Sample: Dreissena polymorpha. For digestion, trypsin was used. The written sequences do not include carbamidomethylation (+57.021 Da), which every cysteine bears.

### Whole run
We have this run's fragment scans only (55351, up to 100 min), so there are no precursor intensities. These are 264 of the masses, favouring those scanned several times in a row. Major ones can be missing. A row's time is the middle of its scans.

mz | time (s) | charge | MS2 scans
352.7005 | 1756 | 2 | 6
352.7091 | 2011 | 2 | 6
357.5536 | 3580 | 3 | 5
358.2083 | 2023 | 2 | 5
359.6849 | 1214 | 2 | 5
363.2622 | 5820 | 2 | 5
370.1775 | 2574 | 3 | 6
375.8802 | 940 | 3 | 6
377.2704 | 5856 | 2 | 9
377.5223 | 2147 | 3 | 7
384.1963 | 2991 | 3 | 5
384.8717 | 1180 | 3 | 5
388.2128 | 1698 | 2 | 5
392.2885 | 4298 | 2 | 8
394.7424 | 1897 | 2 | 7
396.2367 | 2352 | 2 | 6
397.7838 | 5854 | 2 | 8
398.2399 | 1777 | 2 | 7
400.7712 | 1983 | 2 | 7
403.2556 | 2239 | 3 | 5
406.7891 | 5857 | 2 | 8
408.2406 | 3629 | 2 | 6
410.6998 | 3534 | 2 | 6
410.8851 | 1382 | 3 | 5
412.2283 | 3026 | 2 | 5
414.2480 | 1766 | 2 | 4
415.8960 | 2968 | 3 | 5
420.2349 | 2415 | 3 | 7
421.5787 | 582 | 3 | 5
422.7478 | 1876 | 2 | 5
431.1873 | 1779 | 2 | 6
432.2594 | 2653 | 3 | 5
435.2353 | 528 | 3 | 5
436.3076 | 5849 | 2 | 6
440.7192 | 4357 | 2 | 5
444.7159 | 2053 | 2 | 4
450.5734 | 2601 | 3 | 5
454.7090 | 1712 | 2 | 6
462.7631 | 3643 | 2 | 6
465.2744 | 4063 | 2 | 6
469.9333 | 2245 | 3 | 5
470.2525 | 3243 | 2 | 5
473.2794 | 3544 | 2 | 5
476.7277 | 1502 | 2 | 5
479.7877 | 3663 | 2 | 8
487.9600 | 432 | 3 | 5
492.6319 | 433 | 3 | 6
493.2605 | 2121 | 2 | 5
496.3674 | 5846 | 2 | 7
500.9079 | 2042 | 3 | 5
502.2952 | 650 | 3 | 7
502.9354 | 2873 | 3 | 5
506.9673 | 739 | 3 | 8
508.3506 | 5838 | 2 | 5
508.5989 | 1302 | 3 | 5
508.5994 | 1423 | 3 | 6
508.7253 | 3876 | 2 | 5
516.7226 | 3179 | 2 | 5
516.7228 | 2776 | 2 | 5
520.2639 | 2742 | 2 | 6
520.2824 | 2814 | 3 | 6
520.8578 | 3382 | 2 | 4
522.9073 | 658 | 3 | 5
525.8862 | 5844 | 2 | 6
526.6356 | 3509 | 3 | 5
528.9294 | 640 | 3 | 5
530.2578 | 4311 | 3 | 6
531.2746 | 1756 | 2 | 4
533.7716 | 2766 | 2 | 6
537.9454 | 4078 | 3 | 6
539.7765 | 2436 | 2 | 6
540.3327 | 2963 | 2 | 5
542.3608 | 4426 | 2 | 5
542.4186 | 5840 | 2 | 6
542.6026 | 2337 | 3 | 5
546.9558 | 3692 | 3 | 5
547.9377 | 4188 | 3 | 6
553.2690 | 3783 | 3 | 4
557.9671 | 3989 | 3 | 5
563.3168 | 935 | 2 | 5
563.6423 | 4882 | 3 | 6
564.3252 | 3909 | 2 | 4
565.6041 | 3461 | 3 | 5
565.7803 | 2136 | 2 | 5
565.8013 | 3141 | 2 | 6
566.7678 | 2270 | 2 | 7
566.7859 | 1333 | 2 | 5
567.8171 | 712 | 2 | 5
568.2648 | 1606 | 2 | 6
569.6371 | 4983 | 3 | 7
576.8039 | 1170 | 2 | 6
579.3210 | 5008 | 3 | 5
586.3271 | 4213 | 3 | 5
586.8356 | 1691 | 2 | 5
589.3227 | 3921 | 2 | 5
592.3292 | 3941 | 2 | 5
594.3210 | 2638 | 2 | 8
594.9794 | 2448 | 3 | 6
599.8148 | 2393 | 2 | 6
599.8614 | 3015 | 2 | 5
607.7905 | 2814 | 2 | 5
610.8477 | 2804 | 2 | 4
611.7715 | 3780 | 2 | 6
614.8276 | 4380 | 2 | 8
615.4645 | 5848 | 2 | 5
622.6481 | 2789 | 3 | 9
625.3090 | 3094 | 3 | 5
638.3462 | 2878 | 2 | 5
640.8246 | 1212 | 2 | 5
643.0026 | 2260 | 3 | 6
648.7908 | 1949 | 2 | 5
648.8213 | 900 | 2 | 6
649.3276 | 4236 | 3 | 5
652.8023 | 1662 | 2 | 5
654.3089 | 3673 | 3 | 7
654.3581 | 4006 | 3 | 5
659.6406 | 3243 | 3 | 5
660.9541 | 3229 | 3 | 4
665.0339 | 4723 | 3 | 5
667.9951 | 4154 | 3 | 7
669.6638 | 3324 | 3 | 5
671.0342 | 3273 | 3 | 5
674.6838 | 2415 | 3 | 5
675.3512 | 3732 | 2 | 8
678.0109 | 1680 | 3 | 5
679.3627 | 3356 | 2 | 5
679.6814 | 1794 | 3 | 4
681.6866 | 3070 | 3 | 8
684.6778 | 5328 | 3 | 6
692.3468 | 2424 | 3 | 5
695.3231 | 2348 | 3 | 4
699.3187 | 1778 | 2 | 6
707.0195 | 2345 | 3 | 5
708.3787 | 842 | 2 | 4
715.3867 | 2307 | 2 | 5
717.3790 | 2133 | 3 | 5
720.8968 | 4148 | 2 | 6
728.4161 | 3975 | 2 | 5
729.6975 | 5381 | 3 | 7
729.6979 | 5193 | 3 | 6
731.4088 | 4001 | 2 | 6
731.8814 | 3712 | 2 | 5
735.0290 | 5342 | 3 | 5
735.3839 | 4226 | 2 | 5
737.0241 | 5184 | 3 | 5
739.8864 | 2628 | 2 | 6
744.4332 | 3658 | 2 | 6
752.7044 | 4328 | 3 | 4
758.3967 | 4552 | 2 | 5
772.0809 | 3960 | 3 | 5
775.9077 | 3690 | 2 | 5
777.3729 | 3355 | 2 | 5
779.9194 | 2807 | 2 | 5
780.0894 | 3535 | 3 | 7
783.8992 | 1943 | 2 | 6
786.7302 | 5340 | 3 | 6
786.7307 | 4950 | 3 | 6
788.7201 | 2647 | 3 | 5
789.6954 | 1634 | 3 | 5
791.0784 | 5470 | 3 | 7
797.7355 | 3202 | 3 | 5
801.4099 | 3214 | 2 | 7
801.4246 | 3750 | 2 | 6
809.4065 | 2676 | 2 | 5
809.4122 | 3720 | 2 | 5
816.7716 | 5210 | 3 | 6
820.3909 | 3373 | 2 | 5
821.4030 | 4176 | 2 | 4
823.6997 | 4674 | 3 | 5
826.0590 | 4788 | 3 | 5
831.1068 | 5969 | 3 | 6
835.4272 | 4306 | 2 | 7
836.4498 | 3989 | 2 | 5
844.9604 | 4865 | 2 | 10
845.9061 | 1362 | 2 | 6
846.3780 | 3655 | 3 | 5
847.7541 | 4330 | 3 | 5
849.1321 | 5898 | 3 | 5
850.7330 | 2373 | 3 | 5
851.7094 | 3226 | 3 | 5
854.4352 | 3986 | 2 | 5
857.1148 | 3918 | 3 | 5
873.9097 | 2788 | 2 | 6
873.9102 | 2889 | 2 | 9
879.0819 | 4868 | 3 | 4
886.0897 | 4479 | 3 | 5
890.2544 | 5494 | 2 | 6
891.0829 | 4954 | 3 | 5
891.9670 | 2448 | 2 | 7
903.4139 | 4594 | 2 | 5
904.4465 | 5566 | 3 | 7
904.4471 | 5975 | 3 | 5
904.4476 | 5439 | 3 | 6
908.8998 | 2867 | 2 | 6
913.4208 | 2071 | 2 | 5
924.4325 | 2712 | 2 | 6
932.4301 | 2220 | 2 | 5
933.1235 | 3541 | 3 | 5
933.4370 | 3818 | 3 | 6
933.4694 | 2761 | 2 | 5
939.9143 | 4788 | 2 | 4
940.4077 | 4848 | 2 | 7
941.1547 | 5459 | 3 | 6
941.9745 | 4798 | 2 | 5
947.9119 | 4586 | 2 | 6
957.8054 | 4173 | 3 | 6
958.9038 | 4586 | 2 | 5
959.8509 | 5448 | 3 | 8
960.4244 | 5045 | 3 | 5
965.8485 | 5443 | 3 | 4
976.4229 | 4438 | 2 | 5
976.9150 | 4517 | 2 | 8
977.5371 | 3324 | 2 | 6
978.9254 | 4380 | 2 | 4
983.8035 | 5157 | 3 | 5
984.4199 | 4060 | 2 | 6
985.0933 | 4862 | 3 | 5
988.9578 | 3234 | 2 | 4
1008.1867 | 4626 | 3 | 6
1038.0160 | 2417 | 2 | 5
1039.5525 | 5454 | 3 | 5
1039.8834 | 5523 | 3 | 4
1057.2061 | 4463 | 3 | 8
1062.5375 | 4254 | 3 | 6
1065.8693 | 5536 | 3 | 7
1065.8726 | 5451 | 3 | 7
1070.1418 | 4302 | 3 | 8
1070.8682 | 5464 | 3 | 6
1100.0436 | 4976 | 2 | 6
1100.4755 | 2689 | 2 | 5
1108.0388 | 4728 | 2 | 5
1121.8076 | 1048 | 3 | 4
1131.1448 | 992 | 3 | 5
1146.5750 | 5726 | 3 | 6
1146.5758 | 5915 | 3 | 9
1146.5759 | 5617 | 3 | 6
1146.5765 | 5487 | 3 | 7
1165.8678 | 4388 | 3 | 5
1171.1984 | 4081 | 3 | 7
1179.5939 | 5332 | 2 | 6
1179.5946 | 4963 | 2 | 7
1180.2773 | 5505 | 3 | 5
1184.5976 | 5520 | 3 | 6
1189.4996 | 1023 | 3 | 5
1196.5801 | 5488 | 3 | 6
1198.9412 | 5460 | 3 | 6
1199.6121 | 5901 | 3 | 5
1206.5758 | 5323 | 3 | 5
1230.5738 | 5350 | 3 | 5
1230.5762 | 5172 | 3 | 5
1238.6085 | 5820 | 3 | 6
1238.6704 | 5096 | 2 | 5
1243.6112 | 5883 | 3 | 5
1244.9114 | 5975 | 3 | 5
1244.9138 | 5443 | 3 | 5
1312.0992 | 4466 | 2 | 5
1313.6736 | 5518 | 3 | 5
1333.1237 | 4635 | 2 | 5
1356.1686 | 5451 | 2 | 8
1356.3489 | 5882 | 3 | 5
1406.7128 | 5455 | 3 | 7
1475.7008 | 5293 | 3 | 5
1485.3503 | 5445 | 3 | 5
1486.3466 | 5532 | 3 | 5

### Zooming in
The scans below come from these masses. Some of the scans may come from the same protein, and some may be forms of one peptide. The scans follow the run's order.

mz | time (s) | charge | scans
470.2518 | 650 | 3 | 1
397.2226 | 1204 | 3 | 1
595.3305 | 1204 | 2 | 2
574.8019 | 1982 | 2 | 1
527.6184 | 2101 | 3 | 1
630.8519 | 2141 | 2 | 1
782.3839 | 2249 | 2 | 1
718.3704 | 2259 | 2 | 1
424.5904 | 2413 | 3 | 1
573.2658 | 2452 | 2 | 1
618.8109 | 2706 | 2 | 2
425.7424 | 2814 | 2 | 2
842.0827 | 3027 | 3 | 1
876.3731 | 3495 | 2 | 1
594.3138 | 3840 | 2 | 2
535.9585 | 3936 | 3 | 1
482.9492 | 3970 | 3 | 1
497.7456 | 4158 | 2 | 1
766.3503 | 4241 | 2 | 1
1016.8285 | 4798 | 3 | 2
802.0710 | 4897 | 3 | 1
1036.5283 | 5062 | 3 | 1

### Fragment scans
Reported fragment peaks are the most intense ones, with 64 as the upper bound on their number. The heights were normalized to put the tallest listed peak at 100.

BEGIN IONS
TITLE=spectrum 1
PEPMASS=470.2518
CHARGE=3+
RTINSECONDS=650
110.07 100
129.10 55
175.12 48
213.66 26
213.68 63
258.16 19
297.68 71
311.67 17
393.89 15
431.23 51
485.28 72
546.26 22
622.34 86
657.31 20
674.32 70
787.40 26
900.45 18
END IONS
Identified fragments: 175.12 = y1 +R, 431.23 = y3 +QQ, 546.26 = y4 +D, 674.32 = y5 +Q, 787.40 = y6 +L, 258.16 = b2 +TR, 485.28 = b4 +VQ, 622.34 = b5 +H, 311.67 = b5 2+, 110.07 = imm(H)
Proposed sequence: TRVQHLQDQQR
How sure: 99%
Lower-ranked matches: nothing close
From: Epidermal growth factor receptor substrate 15-like 1 (DPMN_091693, A0A9D4L0Z7)

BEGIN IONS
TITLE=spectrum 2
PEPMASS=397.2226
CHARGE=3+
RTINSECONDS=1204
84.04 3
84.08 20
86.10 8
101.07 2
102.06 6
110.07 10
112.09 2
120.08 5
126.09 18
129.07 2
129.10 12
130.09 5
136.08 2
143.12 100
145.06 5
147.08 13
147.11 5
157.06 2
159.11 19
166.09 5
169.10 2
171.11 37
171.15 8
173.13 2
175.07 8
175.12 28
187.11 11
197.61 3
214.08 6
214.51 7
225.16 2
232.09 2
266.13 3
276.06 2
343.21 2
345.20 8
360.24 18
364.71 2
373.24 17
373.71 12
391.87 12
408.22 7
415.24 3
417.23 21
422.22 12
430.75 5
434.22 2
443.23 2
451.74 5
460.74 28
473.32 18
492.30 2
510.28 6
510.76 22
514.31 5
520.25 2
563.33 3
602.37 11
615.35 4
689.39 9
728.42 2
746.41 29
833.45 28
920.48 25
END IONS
Identified fragments: 175.12 = y1 +R, 360.24 = y3 +GK, 473.32 = y4 +L, 602.37 = y5 +E, 689.39 = y6 +S, 345.20 = y6 2+, 746.41 = y7 +G, 373.71 = y7 2+, 833.45 = y8 +S, 417.23 = y8 2+, 920.48 = y9 +S, 460.74 = y9 2+, 510.28 = y10 2+ +V, 171.11 = b2 +AV, 343.21 = y3-NH3, 364.71 = y7-H2O 2+, 408.22 = y8-H2O 2+, 451.74 = y9-H2O 2+, 143.12 = a2, 145.06 = internal SG, 147.08 = internal SS-CO, 157.06 = internal SS-H2O, 159.11 = internal VS-CO, 169.10 = internal VS-H2O, 175.07 = internal SS, 187.11 = internal VS, 214.08 = internal SSG-H2O, 232.09 = internal SSG, 84.04 = imm(E-H2O), 84.08 = imm(K-NH3), 86.10 = imm(L/I), 102.06 = imm(E), 112.09 = imm(R-NH3)
Proposed sequence: AVVSSGSELGKR
How sure: 99%
Lower-ranked matches: nothing close
From: Adenylate kinase (DPMN_022635, A0A9D4NPM8)

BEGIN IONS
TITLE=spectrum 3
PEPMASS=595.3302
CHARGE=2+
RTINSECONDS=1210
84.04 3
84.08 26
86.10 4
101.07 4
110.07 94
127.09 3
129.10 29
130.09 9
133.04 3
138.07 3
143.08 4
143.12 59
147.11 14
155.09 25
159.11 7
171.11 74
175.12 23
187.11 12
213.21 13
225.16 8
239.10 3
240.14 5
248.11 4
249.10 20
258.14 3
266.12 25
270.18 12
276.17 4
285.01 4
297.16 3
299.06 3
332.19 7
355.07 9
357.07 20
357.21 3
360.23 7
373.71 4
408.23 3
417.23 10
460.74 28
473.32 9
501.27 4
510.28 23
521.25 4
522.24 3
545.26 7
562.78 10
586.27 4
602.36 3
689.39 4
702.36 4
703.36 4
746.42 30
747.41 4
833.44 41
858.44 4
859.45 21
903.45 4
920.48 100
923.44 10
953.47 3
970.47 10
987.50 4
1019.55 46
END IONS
The same neutral mass as scan 2, at another charge and at about the same time. Recurring here: scan 2's y6, y7, y7 2+, y8, y8 2+, y9, y9 2+ and y10 2+.
Identified fragments: 175.12 = y1 +R, 360.23 = y3 +GK, 473.32 = y4 +L, 602.36 = y5 +E, 689.39 = y6 +S, 746.42 = y7 +G, 373.71 = y7 2+, 833.44 = y8 +S, 417.23 = y8 2+, 920.48 = y9 +S, 460.74 = y9 2+, 1019.55 = y10 +V, 510.28 = y10 2+, 171.11 = b2 +AV, 270.18 = b3 +V, 357.21 = b4 +S, 501.27 = b6 +SG, 408.23 = y8-H2O 2+, 903.45 = y9-NH3, 143.12 = a2, 159.11 = internal VS-CO, 187.11 = internal VS, 84.04 = imm(E-H2O), 84.08 = imm(K-NH3), 86.10 = imm(L/I)
Proposed sequence: AVVSSGSELGKR
How sure: 99%
Lower-ranked matches: nothing close
From: Adenylate kinase (DPMN_022635, A0A9D4NPM8)

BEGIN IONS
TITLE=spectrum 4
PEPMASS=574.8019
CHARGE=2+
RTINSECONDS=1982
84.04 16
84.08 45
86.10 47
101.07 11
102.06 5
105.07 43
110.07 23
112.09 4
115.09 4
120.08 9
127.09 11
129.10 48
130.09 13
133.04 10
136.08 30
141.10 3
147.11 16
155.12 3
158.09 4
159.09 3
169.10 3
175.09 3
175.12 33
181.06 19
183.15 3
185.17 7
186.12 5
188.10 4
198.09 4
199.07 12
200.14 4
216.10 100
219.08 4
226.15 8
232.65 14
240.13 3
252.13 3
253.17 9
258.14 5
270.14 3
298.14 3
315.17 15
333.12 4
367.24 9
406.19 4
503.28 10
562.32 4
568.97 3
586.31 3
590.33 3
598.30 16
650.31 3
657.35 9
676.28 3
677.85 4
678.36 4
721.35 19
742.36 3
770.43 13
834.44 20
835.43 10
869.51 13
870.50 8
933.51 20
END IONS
Identified fragments: 147.11 = y1 +K, 503.28 = y4 +NIE, 650.31 = y5 +M(ox), 721.35 = y6 +A, 834.44 = y7 +L, 933.51 = y8 +V, 216.10 = b2 +SQ, 315.17 = b3 +V, 129.10 = y1-H2O, 130.09 = y1-NH3, 258.14 = y2-H2O, 657.35 = y6-CH4SO, 869.51 = y8-CH4SO, 198.09 = b2-H2O, 199.07 = b2-NH3, 298.14 = b3-NH3, 742.36 = b7-H2O, 188.10 = a2, 333.12 = internal AM(ox)N, 84.04 = imm(E-H2O), 84.08 = imm(K-NH3), 86.10 = imm(L/I), 101.07 = imm(Q), 102.06 = imm(E)
Proposed sequence: SQVLAM(ox)NIEK
How sure: 99%
Lower-ranked matches: nothing close
From: Eukaryotic translation initiation factor 3 subunit E (DPMN_177098, A0A9D4EAE0)

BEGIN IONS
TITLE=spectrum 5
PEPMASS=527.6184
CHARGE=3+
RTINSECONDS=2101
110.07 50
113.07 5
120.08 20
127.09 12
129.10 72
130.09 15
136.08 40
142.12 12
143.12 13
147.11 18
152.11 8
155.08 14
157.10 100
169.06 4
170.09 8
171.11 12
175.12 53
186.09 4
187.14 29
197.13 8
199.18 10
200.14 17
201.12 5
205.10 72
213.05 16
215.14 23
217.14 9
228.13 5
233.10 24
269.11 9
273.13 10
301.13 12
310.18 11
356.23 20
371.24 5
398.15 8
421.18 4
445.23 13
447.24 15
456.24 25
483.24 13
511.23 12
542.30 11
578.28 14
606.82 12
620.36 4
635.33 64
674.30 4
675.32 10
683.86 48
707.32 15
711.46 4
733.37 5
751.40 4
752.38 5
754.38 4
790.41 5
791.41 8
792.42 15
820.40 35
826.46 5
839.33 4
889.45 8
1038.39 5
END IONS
Identified fragments: 175.12 = y1 +R, 371.24 = y3 +PV, 711.46 = y6 +LAR, 356.23 = y6 2+, 542.30 = y9 2+ +QED, 606.82 = y10 2+ +E, 635.33 = y11 2+ +G, 683.86 = y12 2+ +P, 456.24 = y12 3+, 215.14 = b2 +LT, 197.13 = b2-H2O, 187.14 = a2
Proposed sequence: LTPGEQEDLARPVR
How sure: 99%
Lower-ranked matches: nothing close
From: Amine oxidase domain-containing protein (DPMN_025493, A0A9D4LTD8)

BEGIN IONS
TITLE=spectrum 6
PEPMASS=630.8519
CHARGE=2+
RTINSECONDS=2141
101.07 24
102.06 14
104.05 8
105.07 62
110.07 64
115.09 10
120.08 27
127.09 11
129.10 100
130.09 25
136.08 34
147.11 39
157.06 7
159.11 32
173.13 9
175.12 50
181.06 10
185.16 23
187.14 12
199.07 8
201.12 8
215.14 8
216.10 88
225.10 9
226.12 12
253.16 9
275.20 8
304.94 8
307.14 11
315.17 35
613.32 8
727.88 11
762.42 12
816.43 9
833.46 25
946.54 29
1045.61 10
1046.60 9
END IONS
Relative to scan 4, this peptide measures about 112.10 Da heavier. Recurring here: that scan's b2, b3 and y1. Shifted by that mass: that scan's y5 to 762.42 (y6 here), y6 to 833.46 (y7 here), y7 to 946.54 (y8 here), y8 to 1045.61 (y9 here).
Identified fragments: 147.11 = y1 +K, 275.20 = y2 +K, 762.42 = y6, 833.46 = y7 +A, 946.54 = y8 +L, 1045.61 = y9 +V, 216.10 = b2 +SQ, 315.17 = b3 +V, 129.10 = y1-H2O, 130.09 = y1-NH3, 816.43 = y7-NH3, 199.07 = b2-NH3, 101.07 = imm(Q), 102.06 = imm(E), 104.05 = imm(M)
Proposed sequence: SQVLAMNIEKK
How sure: 95%
Lower-ranked matches: nothing close
From: Eukaryotic translation initiation factor 3 subunit E (DPMN_177098, A0A9D4EAE0)

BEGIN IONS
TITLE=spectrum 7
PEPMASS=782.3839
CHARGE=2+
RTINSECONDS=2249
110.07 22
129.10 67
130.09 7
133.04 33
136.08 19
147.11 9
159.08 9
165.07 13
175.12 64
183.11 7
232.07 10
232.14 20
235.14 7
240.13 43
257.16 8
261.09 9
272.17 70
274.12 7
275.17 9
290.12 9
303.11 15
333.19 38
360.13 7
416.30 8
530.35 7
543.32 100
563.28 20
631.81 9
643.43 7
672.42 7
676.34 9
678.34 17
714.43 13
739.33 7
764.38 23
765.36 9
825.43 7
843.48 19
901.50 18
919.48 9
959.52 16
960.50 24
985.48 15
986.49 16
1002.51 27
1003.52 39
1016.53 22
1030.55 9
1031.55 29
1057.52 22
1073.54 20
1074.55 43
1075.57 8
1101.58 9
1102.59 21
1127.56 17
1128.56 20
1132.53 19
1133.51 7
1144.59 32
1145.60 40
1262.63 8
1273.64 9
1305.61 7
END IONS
Identified fragments: 175.12 = y1 +R, 416.30 = y3 +KL, 530.35 = y4 +N, 643.43 = y5 +L, 901.50 = y7 +EE, 1016.53 = y8 +D, 1144.59 = y9 +Q, 1273.64 = y10 +E, 159.08 = b2 +SA, 290.12 = b3 +M, 1127.56 = y9-NH3, 1128.56 = y9-NH3 13C, 1145.60 = y9 13C
Proposed sequence: SAMEQDEELNKLR isolated at M+1
How sure: 99%
Lower-ranked matches: nothing close
From: Epidermal growth factor receptor substrate 15-like 1 (DPMN_091693, A0A9D4L0Z7)

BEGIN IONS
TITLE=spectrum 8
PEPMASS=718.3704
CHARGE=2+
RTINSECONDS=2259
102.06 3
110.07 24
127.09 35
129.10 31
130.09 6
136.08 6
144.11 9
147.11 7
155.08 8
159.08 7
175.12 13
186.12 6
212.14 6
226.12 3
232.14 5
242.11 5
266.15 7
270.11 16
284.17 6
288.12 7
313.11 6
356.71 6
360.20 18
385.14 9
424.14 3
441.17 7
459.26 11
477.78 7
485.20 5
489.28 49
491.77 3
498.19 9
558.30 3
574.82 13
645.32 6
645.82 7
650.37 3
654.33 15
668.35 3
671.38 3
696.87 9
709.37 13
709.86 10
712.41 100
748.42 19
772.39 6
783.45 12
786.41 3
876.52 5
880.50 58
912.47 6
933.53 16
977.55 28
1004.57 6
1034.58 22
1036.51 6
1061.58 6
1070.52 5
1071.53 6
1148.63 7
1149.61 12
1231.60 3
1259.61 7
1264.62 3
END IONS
Identified fragments: 175.12 = y1 +R, 232.14 = y2 +G, 360.20 = y4 +GA, 459.26 = y5 +V, 712.41 = y8 +PGV, 356.71 = y8 2+, 783.45 = y9 +A, 880.50 = y10 +P, 977.55 = y11 +P, 489.28 = y11 2+, 1034.58 = y12 +G, 1149.61 = y13 +D, 1264.62 = y14 +D, 270.11 = b2-NH3, 385.14 = b3-NH3, 441.17 = b4-H2O, 144.11 = a1, 709.37 = p-H2O 2+, 709.86 = p-NH3 2+, 127.09 = internal GP-CO, 155.08 = internal GP, 226.12 = internal APG
Proposed sequence: K(carb)DDGPPAPGVVGAGR
How sure: 65%
Lower-ranked matches: (carb)-KDDGPPAPGVVGAGR (prob. 20%)
Same sequence; the site is what is uncertain.
From: Sphingomyelin phosphodiesterase (DPMN_009325, A0A9D4RXY7)

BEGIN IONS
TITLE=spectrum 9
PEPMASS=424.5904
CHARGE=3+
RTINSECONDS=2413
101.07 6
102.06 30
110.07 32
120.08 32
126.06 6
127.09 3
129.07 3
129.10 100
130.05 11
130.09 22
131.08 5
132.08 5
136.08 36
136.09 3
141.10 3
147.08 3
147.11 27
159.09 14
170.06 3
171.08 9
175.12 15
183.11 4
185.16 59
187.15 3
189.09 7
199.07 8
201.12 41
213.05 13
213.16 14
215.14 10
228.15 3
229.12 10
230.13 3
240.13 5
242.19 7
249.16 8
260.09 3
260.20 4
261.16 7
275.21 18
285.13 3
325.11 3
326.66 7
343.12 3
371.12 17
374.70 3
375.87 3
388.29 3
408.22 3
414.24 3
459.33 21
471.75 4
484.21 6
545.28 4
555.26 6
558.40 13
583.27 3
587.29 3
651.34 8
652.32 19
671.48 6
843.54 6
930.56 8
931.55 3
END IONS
Identified fragments: 147.11 = y1 +K, 275.21 = y2 +K, 388.29 = y3 +I, 459.33 = y4 +A, 558.40 = y5 +V, 671.48 = y6 +L, 843.54 = y8 +GD, 930.56 = y9 +S, 213.16 = b2 +LV, 129.10 = y1-H2O, 130.09 = y1-NH3, 583.27 = b6-H2O, 185.16 = a2, 260.09 = internal SGD, 102.06 = imm(E)
Proposed sequence: LVESGDLVAIKK
How sure: 99%
Lower-ranked matches: nothing close
From: Protein kinase domain-containing protein (DPMN_078182, A0A9D3YM83)

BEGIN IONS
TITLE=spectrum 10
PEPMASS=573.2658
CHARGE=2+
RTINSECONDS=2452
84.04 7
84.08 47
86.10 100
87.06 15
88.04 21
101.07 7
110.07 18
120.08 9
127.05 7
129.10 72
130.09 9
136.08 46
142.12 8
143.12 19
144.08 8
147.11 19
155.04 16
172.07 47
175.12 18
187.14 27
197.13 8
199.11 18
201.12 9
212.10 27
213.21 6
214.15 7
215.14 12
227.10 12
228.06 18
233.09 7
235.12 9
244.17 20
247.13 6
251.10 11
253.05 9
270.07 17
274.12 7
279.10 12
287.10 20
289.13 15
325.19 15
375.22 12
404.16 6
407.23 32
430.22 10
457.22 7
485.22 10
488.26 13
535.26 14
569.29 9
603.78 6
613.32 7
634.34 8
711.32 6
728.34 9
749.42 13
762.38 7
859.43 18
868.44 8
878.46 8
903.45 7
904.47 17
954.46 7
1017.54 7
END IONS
Identified fragments: 247.13 = y2 +DL, 375.22 = y3 +K, 535.26 = y4 +C, 762.38 = y6 +NL, 859.43 = y7 +P, 430.22 = y7 2+, 172.07 = b2 +NG, 287.10 = b3 +D, 155.04 = b2-NH3, 270.07 = b3-NH3, 87.06 = a1, 144.08 = a2, 325.19 = internal PNL, 404.16 = internal CKD, 485.22 = internal PNLC, 613.32 = internal PNLCK, 728.34 = internal PNLCKD, 84.08 = imm(K-NH3), 86.10 = imm(L/I), 88.04 = imm(D)
Proposed sequence: NGDPNLCKDL
How sure: 99%
Lower-ranked matches: nothing close
From: Sphingomyelin phosphodiesterase (DPMN_009325, A0A9D4RXY7)

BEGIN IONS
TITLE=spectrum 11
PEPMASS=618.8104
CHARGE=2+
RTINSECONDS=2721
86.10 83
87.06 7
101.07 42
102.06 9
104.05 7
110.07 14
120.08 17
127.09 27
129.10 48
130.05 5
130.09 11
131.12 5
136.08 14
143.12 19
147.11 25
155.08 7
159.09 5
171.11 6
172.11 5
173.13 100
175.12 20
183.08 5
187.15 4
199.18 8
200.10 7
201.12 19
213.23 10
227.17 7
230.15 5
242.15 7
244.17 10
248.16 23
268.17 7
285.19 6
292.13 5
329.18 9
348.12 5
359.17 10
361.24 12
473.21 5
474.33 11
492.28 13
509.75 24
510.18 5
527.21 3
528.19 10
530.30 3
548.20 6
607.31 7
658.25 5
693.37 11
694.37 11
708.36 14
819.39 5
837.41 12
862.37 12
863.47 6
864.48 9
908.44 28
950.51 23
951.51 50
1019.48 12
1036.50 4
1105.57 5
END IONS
Identified fragments: 147.11 = y1 +K, 248.16 = y2 +T, 361.24 = y3 +I, 492.28 = y4 +M, 607.31 = y5 +D, 708.36 = y6 +T, 837.41 = y7 +E, 908.44 = y8 +A, 1036.50 = y9 +Q, 201.12 = b2 +SL, 329.18 = b3 +Q, 129.10 = y1-H2O, 130.09 = y1-NH3, 230.15 = y2-H2O, 819.39 = y7-H2O, 1019.48 = y9-NH3, 509.75 = y9-H2O 2+, 173.13 = a2, 172.11 = internal QA-CO, 200.10 = internal QA, 242.15 = internal LQ, 348.12 = internal TDM, 86.10 = imm(L/I), 101.07 = imm(Q), 102.06 = imm(E), 104.05 = imm(M)
Proposed sequence: SLQAETDMITK
How sure: 99%
Lower-ranked matches: nothing close
From: Eukaryotic translation initiation factor 3 subunit E (DPMN_177098, A0A9D4EAE0)

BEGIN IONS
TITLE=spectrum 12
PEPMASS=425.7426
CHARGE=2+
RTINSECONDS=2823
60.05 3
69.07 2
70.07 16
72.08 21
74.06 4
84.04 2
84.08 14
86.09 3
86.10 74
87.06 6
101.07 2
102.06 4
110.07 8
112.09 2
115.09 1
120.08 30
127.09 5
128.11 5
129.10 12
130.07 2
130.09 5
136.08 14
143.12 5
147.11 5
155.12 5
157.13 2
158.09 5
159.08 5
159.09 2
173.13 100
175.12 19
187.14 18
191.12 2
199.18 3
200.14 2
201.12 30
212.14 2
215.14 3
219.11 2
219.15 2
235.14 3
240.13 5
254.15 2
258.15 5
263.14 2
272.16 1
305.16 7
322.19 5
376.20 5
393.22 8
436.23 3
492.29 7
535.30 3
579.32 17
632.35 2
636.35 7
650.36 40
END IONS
Identified fragments: 175.12 = y1 +R, 322.19 = y2 +F, 393.22 = y3 +A, 492.29 = y4 +V, 579.32 = y5 +S, 650.36 = y6 +A, 201.12 = b2 +SL, 272.16 = b3 +A, 158.09 = y1-NH3, 305.16 = y2-NH3, 376.20 = y3-NH3, 632.35 = y6-H2O, 254.15 = b3-H2O, 60.05 = a1, 173.13 = a2, 159.08 = internal AS, 191.12 = internal AF-CO, 219.11 = internal AF, 240.13 = internal ASV-H2O, 258.15 = internal ASV, 72.08 = imm(V), 86.10 = imm(L/I), 112.09 = imm(R-NH3), 120.08 = imm(F)
Proposed sequence: SLASVAFR
How sure: 99%
Lower-ranked matches: nothing close
From: GPI inositol-deacylase (DPMN_034454, A0A9D4RK40)

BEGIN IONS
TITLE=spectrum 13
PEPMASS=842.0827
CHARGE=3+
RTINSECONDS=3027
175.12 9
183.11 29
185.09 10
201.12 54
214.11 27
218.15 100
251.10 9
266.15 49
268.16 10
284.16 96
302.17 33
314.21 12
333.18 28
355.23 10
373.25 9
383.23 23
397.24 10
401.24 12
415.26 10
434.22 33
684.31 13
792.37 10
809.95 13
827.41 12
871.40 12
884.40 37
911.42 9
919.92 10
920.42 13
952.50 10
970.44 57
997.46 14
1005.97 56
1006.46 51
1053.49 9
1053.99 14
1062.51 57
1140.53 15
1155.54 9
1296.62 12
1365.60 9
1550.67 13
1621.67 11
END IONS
Identified fragments: 218.15 = y2 +AK, 333.18 = y3 +D, 434.22 = y4 +T, 684.31 = y6 +SY, 1140.53 = y10, 1296.62 = y11 +R, 884.40 = y16 2+, 919.92 = y17 2+ +A, 970.44 = y18 2+ +T, 1005.97 = y19 2+ +A, 1062.51 = y20 2+ +L, 201.12 = b2 +VT, 302.17 = b3 +T, 401.24 = b4 +V, 911.42 = y17-NH3 2+, 997.46 = y19-NH3 2+, 1053.49 = y20-H2O 2+, 1053.99 = y20-NH3 2+, 183.11 = b2-H2O, 284.16 = b3-H2O, 383.23 = b4-H2O, 373.25 = a4, 251.10 = internal SY, 314.21 = internal TVL, 415.26 = internal TTVL, 920.42 = y17 2+ 13C
Proposed sequence: VTTVLATAGQGNDRPMEVSYTDAK
How sure: 99%
Lower-ranked matches: nothing close
From: Protein kinase domain-containing protein (DPMN_078182, A0A9D3YM83)

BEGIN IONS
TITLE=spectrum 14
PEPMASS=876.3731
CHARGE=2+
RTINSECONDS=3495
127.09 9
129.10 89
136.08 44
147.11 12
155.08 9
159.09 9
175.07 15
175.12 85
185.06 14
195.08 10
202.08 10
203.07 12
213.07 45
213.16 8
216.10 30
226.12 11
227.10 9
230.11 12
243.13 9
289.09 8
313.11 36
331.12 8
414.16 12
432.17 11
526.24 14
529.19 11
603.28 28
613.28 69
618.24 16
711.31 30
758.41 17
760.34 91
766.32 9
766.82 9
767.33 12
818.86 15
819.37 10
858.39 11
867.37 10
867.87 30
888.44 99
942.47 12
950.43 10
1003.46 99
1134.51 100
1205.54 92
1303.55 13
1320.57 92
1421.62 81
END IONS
Identified fragments: 175.12 = y1 +R, 526.24 = y4 +GYM, 613.28 = y5 +S, 760.34 = y6 +F, 888.44 = y7 +K, 1003.46 = y8 +D, 1134.51 = y9 +M, 1205.54 = y10 +A, 603.28 = y10 2+, 1320.57 = y11 +D, 1421.62 = y12 +T, 711.31 = y12 2+, 818.86 = y14 2+ +SQ, 203.07 = b2 +DS, 331.12 = b3 +Q, 432.17 = b4 +T, 618.24 = b6 +DA, 1303.55 = y11-NH3, 766.82 = y13-NH3 2+, 185.06 = b2-H2O, 313.11 = b3-H2O, 414.16 = b4-H2O, 529.19 = b5-H2O, 175.07 = a2, 867.37 = p-H2O 2+, 867.87 = p-NH3 2+, 216.10 = internal SQ, 230.11 = internal QT, 136.08 = imm(Y), 767.33 = y13-NH3 2+ 13C
Proposed sequence: DSQTDAMDKFSGYMR
How sure: 99%
Lower-ranked matches: nothing close
From: Sphingomyelin phosphodiesterase (DPMN_009325, A0A9D4RXY7)

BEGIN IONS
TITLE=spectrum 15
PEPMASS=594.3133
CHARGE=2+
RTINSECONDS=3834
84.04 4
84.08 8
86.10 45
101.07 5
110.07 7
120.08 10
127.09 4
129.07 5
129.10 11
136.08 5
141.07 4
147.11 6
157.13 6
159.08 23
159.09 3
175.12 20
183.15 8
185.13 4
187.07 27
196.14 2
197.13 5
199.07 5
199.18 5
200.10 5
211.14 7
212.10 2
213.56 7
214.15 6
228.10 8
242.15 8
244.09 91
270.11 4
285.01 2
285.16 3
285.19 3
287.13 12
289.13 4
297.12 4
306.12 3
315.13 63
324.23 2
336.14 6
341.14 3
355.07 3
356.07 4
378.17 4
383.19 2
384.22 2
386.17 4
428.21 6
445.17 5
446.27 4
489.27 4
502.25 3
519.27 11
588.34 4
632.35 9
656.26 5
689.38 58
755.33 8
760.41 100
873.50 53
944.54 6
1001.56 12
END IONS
Identified fragments: none
Proposed sequence: no reliable match

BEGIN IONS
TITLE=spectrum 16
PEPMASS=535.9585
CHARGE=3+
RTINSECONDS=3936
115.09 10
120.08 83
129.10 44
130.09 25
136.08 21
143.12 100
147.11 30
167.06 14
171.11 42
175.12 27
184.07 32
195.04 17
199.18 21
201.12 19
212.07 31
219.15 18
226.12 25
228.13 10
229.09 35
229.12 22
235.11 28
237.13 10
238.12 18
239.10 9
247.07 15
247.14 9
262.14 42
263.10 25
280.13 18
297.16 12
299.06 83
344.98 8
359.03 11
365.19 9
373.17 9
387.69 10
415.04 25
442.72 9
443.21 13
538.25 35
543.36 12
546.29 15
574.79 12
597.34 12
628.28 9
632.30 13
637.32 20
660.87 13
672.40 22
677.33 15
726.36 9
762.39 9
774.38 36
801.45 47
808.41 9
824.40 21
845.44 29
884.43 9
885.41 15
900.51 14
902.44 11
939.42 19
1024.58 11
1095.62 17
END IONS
Identified fragments: 147.11 = y1 +K, 597.34 = y5, 1024.58 = y9, 1095.62 = y10 +A, 660.87 = y12 2+ +PQ, 171.11 = b2 +GL, 129.10 = y1-H2O, 130.09 = y1-NH3, 143.12 = a2, 297.16 = internal PQA, 120.08 = imm(F)
Proposed sequence: GLDPQAADKIGFFVK
How sure: 90%
Lower-ranked matches: nothing close
From: histidine--tRNA ligase (DPMN_108081, A0A9D4K8E4)
Likely interfering peptide: NNIDFVQHVFEDK [z=3] - 229.09 = b2, 262.14 = y2, 538.25 = y4, 637.32 = y5, 774.38 = y6, 902.44 = y7

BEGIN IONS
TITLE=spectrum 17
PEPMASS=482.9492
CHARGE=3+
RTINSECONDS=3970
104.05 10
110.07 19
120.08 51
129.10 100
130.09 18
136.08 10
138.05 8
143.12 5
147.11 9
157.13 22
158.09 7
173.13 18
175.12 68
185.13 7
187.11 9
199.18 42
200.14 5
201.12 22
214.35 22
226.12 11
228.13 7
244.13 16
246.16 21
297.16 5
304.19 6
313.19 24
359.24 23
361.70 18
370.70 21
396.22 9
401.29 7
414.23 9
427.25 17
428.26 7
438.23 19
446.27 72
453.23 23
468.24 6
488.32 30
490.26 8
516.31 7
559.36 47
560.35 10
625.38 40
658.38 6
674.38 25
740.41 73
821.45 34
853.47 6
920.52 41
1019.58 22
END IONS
Identified fragments: 175.12 = y1 +R, 246.16 = y2 +A, 359.24 = y3 +L, 446.27 = y4 +S, 559.36 = y5 +L, 674.38 = y6 +D, 821.45 = y7 +F, 920.52 = y8 +V, 1019.58 = y9 +V, 185.13 = b2 +IA, 158.09 = y1-NH3, 428.26 = y4-H2O, 157.13 = a2, 173.13 = internal LS-CO, 201.12 = internal LS, 244.13 = internal DK, 414.23 = internal ADKV, 120.08 = imm(F)
Proposed sequence: IADKVVFDLSLAR
How sure: 99%
Lower-ranked matches: nothing close
From: histidine--tRNA ligase (DPMN_108081, A0A9D4K8E4)

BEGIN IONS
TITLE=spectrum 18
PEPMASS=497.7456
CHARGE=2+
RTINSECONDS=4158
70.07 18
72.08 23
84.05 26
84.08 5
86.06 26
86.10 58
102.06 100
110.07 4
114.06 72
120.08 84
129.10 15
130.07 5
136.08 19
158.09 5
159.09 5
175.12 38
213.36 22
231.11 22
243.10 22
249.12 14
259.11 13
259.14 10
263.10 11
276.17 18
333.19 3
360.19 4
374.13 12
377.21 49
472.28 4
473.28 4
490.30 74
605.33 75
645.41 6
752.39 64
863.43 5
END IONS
Identified fragments: 175.12 = y1 +R, 276.17 = y2 +T, 377.21 = y3 +T, 490.30 = y4 +L, 605.33 = y5 +D, 752.39 = y6 +F, 114.06 = b1 +(ac)-A, 243.10 = b2 +E, 158.09 = y1-NH3, 259.14 = y2-NH3, 360.19 = y3-NH3, 863.43 = y7-H2O, 86.06 = a1, 263.10 = internal FD, 84.05 = imm(E-H2O), 86.10 = imm(L/I), 102.06 = imm(E), 120.08 = imm(F)
Proposed sequence: (ac)-AEFDLTTR
How sure: 99%
Lower-ranked matches: nothing close
From: Eukaryotic translation initiation factor 3 subunit E (DPMN_177098, A0A9D4EAE0)

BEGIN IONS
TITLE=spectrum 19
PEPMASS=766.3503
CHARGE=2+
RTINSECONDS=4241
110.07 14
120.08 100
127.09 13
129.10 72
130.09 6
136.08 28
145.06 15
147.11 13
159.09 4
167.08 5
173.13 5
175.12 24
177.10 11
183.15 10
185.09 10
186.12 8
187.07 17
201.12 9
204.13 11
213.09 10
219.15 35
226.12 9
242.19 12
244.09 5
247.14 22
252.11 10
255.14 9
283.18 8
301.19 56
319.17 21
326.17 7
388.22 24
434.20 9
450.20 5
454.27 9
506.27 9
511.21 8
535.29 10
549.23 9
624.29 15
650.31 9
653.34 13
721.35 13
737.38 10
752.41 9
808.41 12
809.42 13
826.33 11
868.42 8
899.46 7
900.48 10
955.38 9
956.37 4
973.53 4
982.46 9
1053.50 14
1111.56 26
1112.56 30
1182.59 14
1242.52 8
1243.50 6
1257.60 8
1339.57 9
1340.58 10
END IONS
Identified fragments: 147.11 = y1 +K, 204.13 = y2 +G, 301.19 = y3 +P, 388.22 = y4 +S, 535.29 = y5 +F, 650.31 = y6 +D, 721.35 = y7 +A, 868.42 = y8 +F, 982.46 = y9 +N, 1053.50 = y10 +A, 1257.60 = y12 +GF, 145.06 = b2 +SG, 549.23 = b6, 129.10 = y1-H2O, 130.09 = y1-NH3, 186.12 = y2-H2O, 283.18 = y3-H2O, 244.09 = internal GEG, 120.08 = imm(F)
Proposed sequence: SGEGFANFADFSPGK isolated at M+1
How sure: 99%
Lower-ranked matches: nothing close
From: Epidermal growth factor receptor substrate 15-like 1 (DPMN_091693, A0A9D4L0Z7)

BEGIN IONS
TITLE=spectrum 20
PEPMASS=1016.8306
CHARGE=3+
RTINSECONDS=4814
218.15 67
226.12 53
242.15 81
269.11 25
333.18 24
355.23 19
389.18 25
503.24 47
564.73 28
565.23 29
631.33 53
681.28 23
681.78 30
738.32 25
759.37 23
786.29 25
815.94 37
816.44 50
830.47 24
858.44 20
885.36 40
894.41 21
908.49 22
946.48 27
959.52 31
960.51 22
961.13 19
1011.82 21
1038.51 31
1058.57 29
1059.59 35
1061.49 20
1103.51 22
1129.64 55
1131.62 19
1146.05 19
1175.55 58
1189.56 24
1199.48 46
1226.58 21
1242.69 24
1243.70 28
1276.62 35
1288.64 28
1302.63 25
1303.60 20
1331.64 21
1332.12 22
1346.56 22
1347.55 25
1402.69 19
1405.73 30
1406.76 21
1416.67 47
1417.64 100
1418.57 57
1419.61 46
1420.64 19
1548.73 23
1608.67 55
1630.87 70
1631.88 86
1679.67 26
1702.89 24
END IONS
Identified fragments: 503.24 = y4, 631.33 = y5 +K, 946.48 = y8 +SLD, 1061.49 = y9 +D, 1175.55 = y10 +N, 1288.64 = y11 +I, 1548.73 = y13 +EM, 759.37 = b7, 858.44 = b8 +V, 1189.56 = b11 +SDE, 1302.63 = b12 +L
Proposed sequence: VMDDGKLVSDELVVEMINDSLDKPACR
How sure: 90%
Lower-ranked matches: nothing close
From: Adenylate kinase (DPMN_022635, A0A9D4NPM8)

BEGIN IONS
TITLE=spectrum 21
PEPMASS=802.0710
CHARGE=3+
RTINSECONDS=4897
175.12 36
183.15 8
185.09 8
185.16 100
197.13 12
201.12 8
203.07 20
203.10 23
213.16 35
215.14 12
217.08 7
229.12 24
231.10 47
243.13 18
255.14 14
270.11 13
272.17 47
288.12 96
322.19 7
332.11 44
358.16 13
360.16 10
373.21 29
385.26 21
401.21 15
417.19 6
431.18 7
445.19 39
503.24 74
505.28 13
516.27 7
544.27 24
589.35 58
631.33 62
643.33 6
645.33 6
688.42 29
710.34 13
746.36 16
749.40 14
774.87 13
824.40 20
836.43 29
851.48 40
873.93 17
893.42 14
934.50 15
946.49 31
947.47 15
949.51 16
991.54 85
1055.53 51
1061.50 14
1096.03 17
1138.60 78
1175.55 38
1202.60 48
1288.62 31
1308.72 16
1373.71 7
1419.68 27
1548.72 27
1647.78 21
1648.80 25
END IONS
Identified fragments: 175.12 = y1 +R, 503.24 = y4 +PAC, 631.33 = y5 +K, 746.36 = y6 +D, 946.49 = y8 +SL, 1061.50 = y9 +D, 1175.55 = y10 +N, 1288.62 = y11 +I, 1419.68 = y12 +M, 710.34 = y12 2+, 1548.72 = y13 +E, 774.87 = y13 2+, 1647.78 = y14 +V, 824.40 = y14 2+, 873.93 = y15 2+ +V, 1096.03 = y19 2+, 213.16 = b2 +LV, 544.27 = b5 +SDE, 185.16 = a2, 516.27 = a5, 332.11 = internal SDE, 358.16 = internal DEL, 431.18 = internal VSDE, 445.19 = internal SDEL, 1648.80 = y14 13C
Proposed sequence: LVSDELVVEMINDSLDKPACR isolated at M+1
How sure: 99%
Lower-ranked matches: nothing close
From: Adenylate kinase (DPMN_022635, A0A9D4NPM8)

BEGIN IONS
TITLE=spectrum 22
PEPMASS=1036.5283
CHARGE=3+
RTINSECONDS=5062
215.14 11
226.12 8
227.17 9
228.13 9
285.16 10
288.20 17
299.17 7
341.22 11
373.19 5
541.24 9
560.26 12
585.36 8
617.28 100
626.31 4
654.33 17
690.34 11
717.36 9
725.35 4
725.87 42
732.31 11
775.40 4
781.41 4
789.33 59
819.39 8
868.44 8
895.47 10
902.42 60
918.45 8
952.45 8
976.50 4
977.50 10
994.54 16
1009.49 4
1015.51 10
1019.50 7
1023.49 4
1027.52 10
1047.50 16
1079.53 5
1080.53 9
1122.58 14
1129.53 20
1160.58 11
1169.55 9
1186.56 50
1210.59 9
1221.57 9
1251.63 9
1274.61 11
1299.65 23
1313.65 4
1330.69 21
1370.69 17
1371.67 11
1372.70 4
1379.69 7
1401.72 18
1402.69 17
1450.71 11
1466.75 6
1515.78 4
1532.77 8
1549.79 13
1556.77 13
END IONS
Identified fragments: none
Proposed sequence: no reliable match

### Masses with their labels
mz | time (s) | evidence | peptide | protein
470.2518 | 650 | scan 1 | TRVQHLQDQQR | Epidermal growth factor receptor substrate 15-like 1 (A0A9D4L0Z7)
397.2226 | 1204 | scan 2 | AVVSSGSELGKR | Adenylate kinase (A0A9D4NPM8)
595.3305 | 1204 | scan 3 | AVVSSGSELGKR | Adenylate kinase (A0A9D4NPM8)
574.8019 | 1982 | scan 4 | SQVLAM(ox)NIEK | Eukaryotic translation initiation factor 3 subunit E (A0A9D4EAE0)
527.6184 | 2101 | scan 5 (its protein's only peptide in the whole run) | LTPGEQEDLARPVR | Amine oxidase domain-containing protein (A0A9D4LTD8) (rests on one peptide)
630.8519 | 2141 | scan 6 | SQVLAMNIEKK | Eukaryotic translation initiation factor 3 subunit E (A0A9D4EAE0)
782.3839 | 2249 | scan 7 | SAMEQDEELNKLR isolated at M+1 | Epidermal growth factor receptor substrate 15-like 1 (A0A9D4L0Z7)
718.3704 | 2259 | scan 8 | K(carb)DDGPPAPGVVGAGR (site uncertain) | Sphingomyelin phosphodiesterase (A0A9D4RXY7)
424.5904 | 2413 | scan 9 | LVESGDLVAIKK | Protein kinase domain-containing protein (A0A9D3YM83)
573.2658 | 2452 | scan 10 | NGDPNLCKDL | Sphingomyelin phosphodiesterase (A0A9D4RXY7)
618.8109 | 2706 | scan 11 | SLQAETDMITK | Eukaryotic translation initiation factor 3 subunit E (A0A9D4EAE0)
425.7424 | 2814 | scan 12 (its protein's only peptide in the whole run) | SLASVAFR | GPI inositol-deacylase (A0A9D4RK40) (rests on one peptide)
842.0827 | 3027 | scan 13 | VTTVLATAGQGNDRPMEVSYTDAK | Protein kinase domain-containing protein (A0A9D3YM83)
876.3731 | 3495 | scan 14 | DSQTDAMDKFSGYMR | Sphingomyelin phosphodiesterase (A0A9D4RXY7)
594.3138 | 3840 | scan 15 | unknown | -
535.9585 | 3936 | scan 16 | GLDPQAADKIGFFVK | histidine--tRNA ligase (A0A9D4K8E4)
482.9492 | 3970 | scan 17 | IADKVVFDLSLAR | histidine--tRNA ligase (A0A9D4K8E4)
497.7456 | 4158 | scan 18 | (ac)-AEFDLTTR | Eukaryotic translation initiation factor 3 subunit E (A0A9D4EAE0)
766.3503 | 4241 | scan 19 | SGEGFANFADFSPGK isolated at M+1 | Epidermal growth factor receptor substrate 15-like 1 (A0A9D4L0Z7)
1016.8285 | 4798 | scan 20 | VMDDGKLVSDELVVEMINDSLDKPACR | Adenylate kinase (A0A9D4NPM8)
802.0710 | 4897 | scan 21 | LVSDELVVEMINDSLDKPACR isolated at M+1 | Adenylate kinase (A0A9D4NPM8)
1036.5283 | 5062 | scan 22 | unknown | -

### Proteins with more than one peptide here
- Scans 1, 7 and 19: 3 peptides of Epidermal growth factor receptor substrate 15-like 1 (DPMN_091693, A0A9D4L0Z7). These scans cover residues 111-123, 166-176 and 420-434 of its 504 residues.
- Scans 2, 3, 20 and 21: 3 peptides of Adenylate kinase (DPMN_022635, A0A9D4NPM8). These scans cover residues 48-59 and 63-89 of its 244 residues.
- Scans 4, 6, 11 and 18: 4 peptides of Eukaryotic translation initiation factor 3 subunit E (DPMN_177098, A0A9D4EAE0). These scans cover residues 2-9, 84-94 and 414-424 of its 439 residues.
- Scans 8, 10 and 14: 3 peptides of Sphingomyelin phosphodiesterase (DPMN_009325, A0A9D4RXY7). These scans cover residues 242-256, 304-318 and 612-621 of its 621 residues.
- Scans 9 and 13: 2 peptides of Protein kinase domain-containing protein (DPMN_078182, A0A9D3YM83). These scans cover residues 35-58 and 73-84 of its 422 residues.
- Scans 16 and 17: 2 peptides of histidine--tRNA ligase (DPMN_108081, A0A9D4K8E4). These scans cover residues 258-272 and 314-326 of its 515 residues.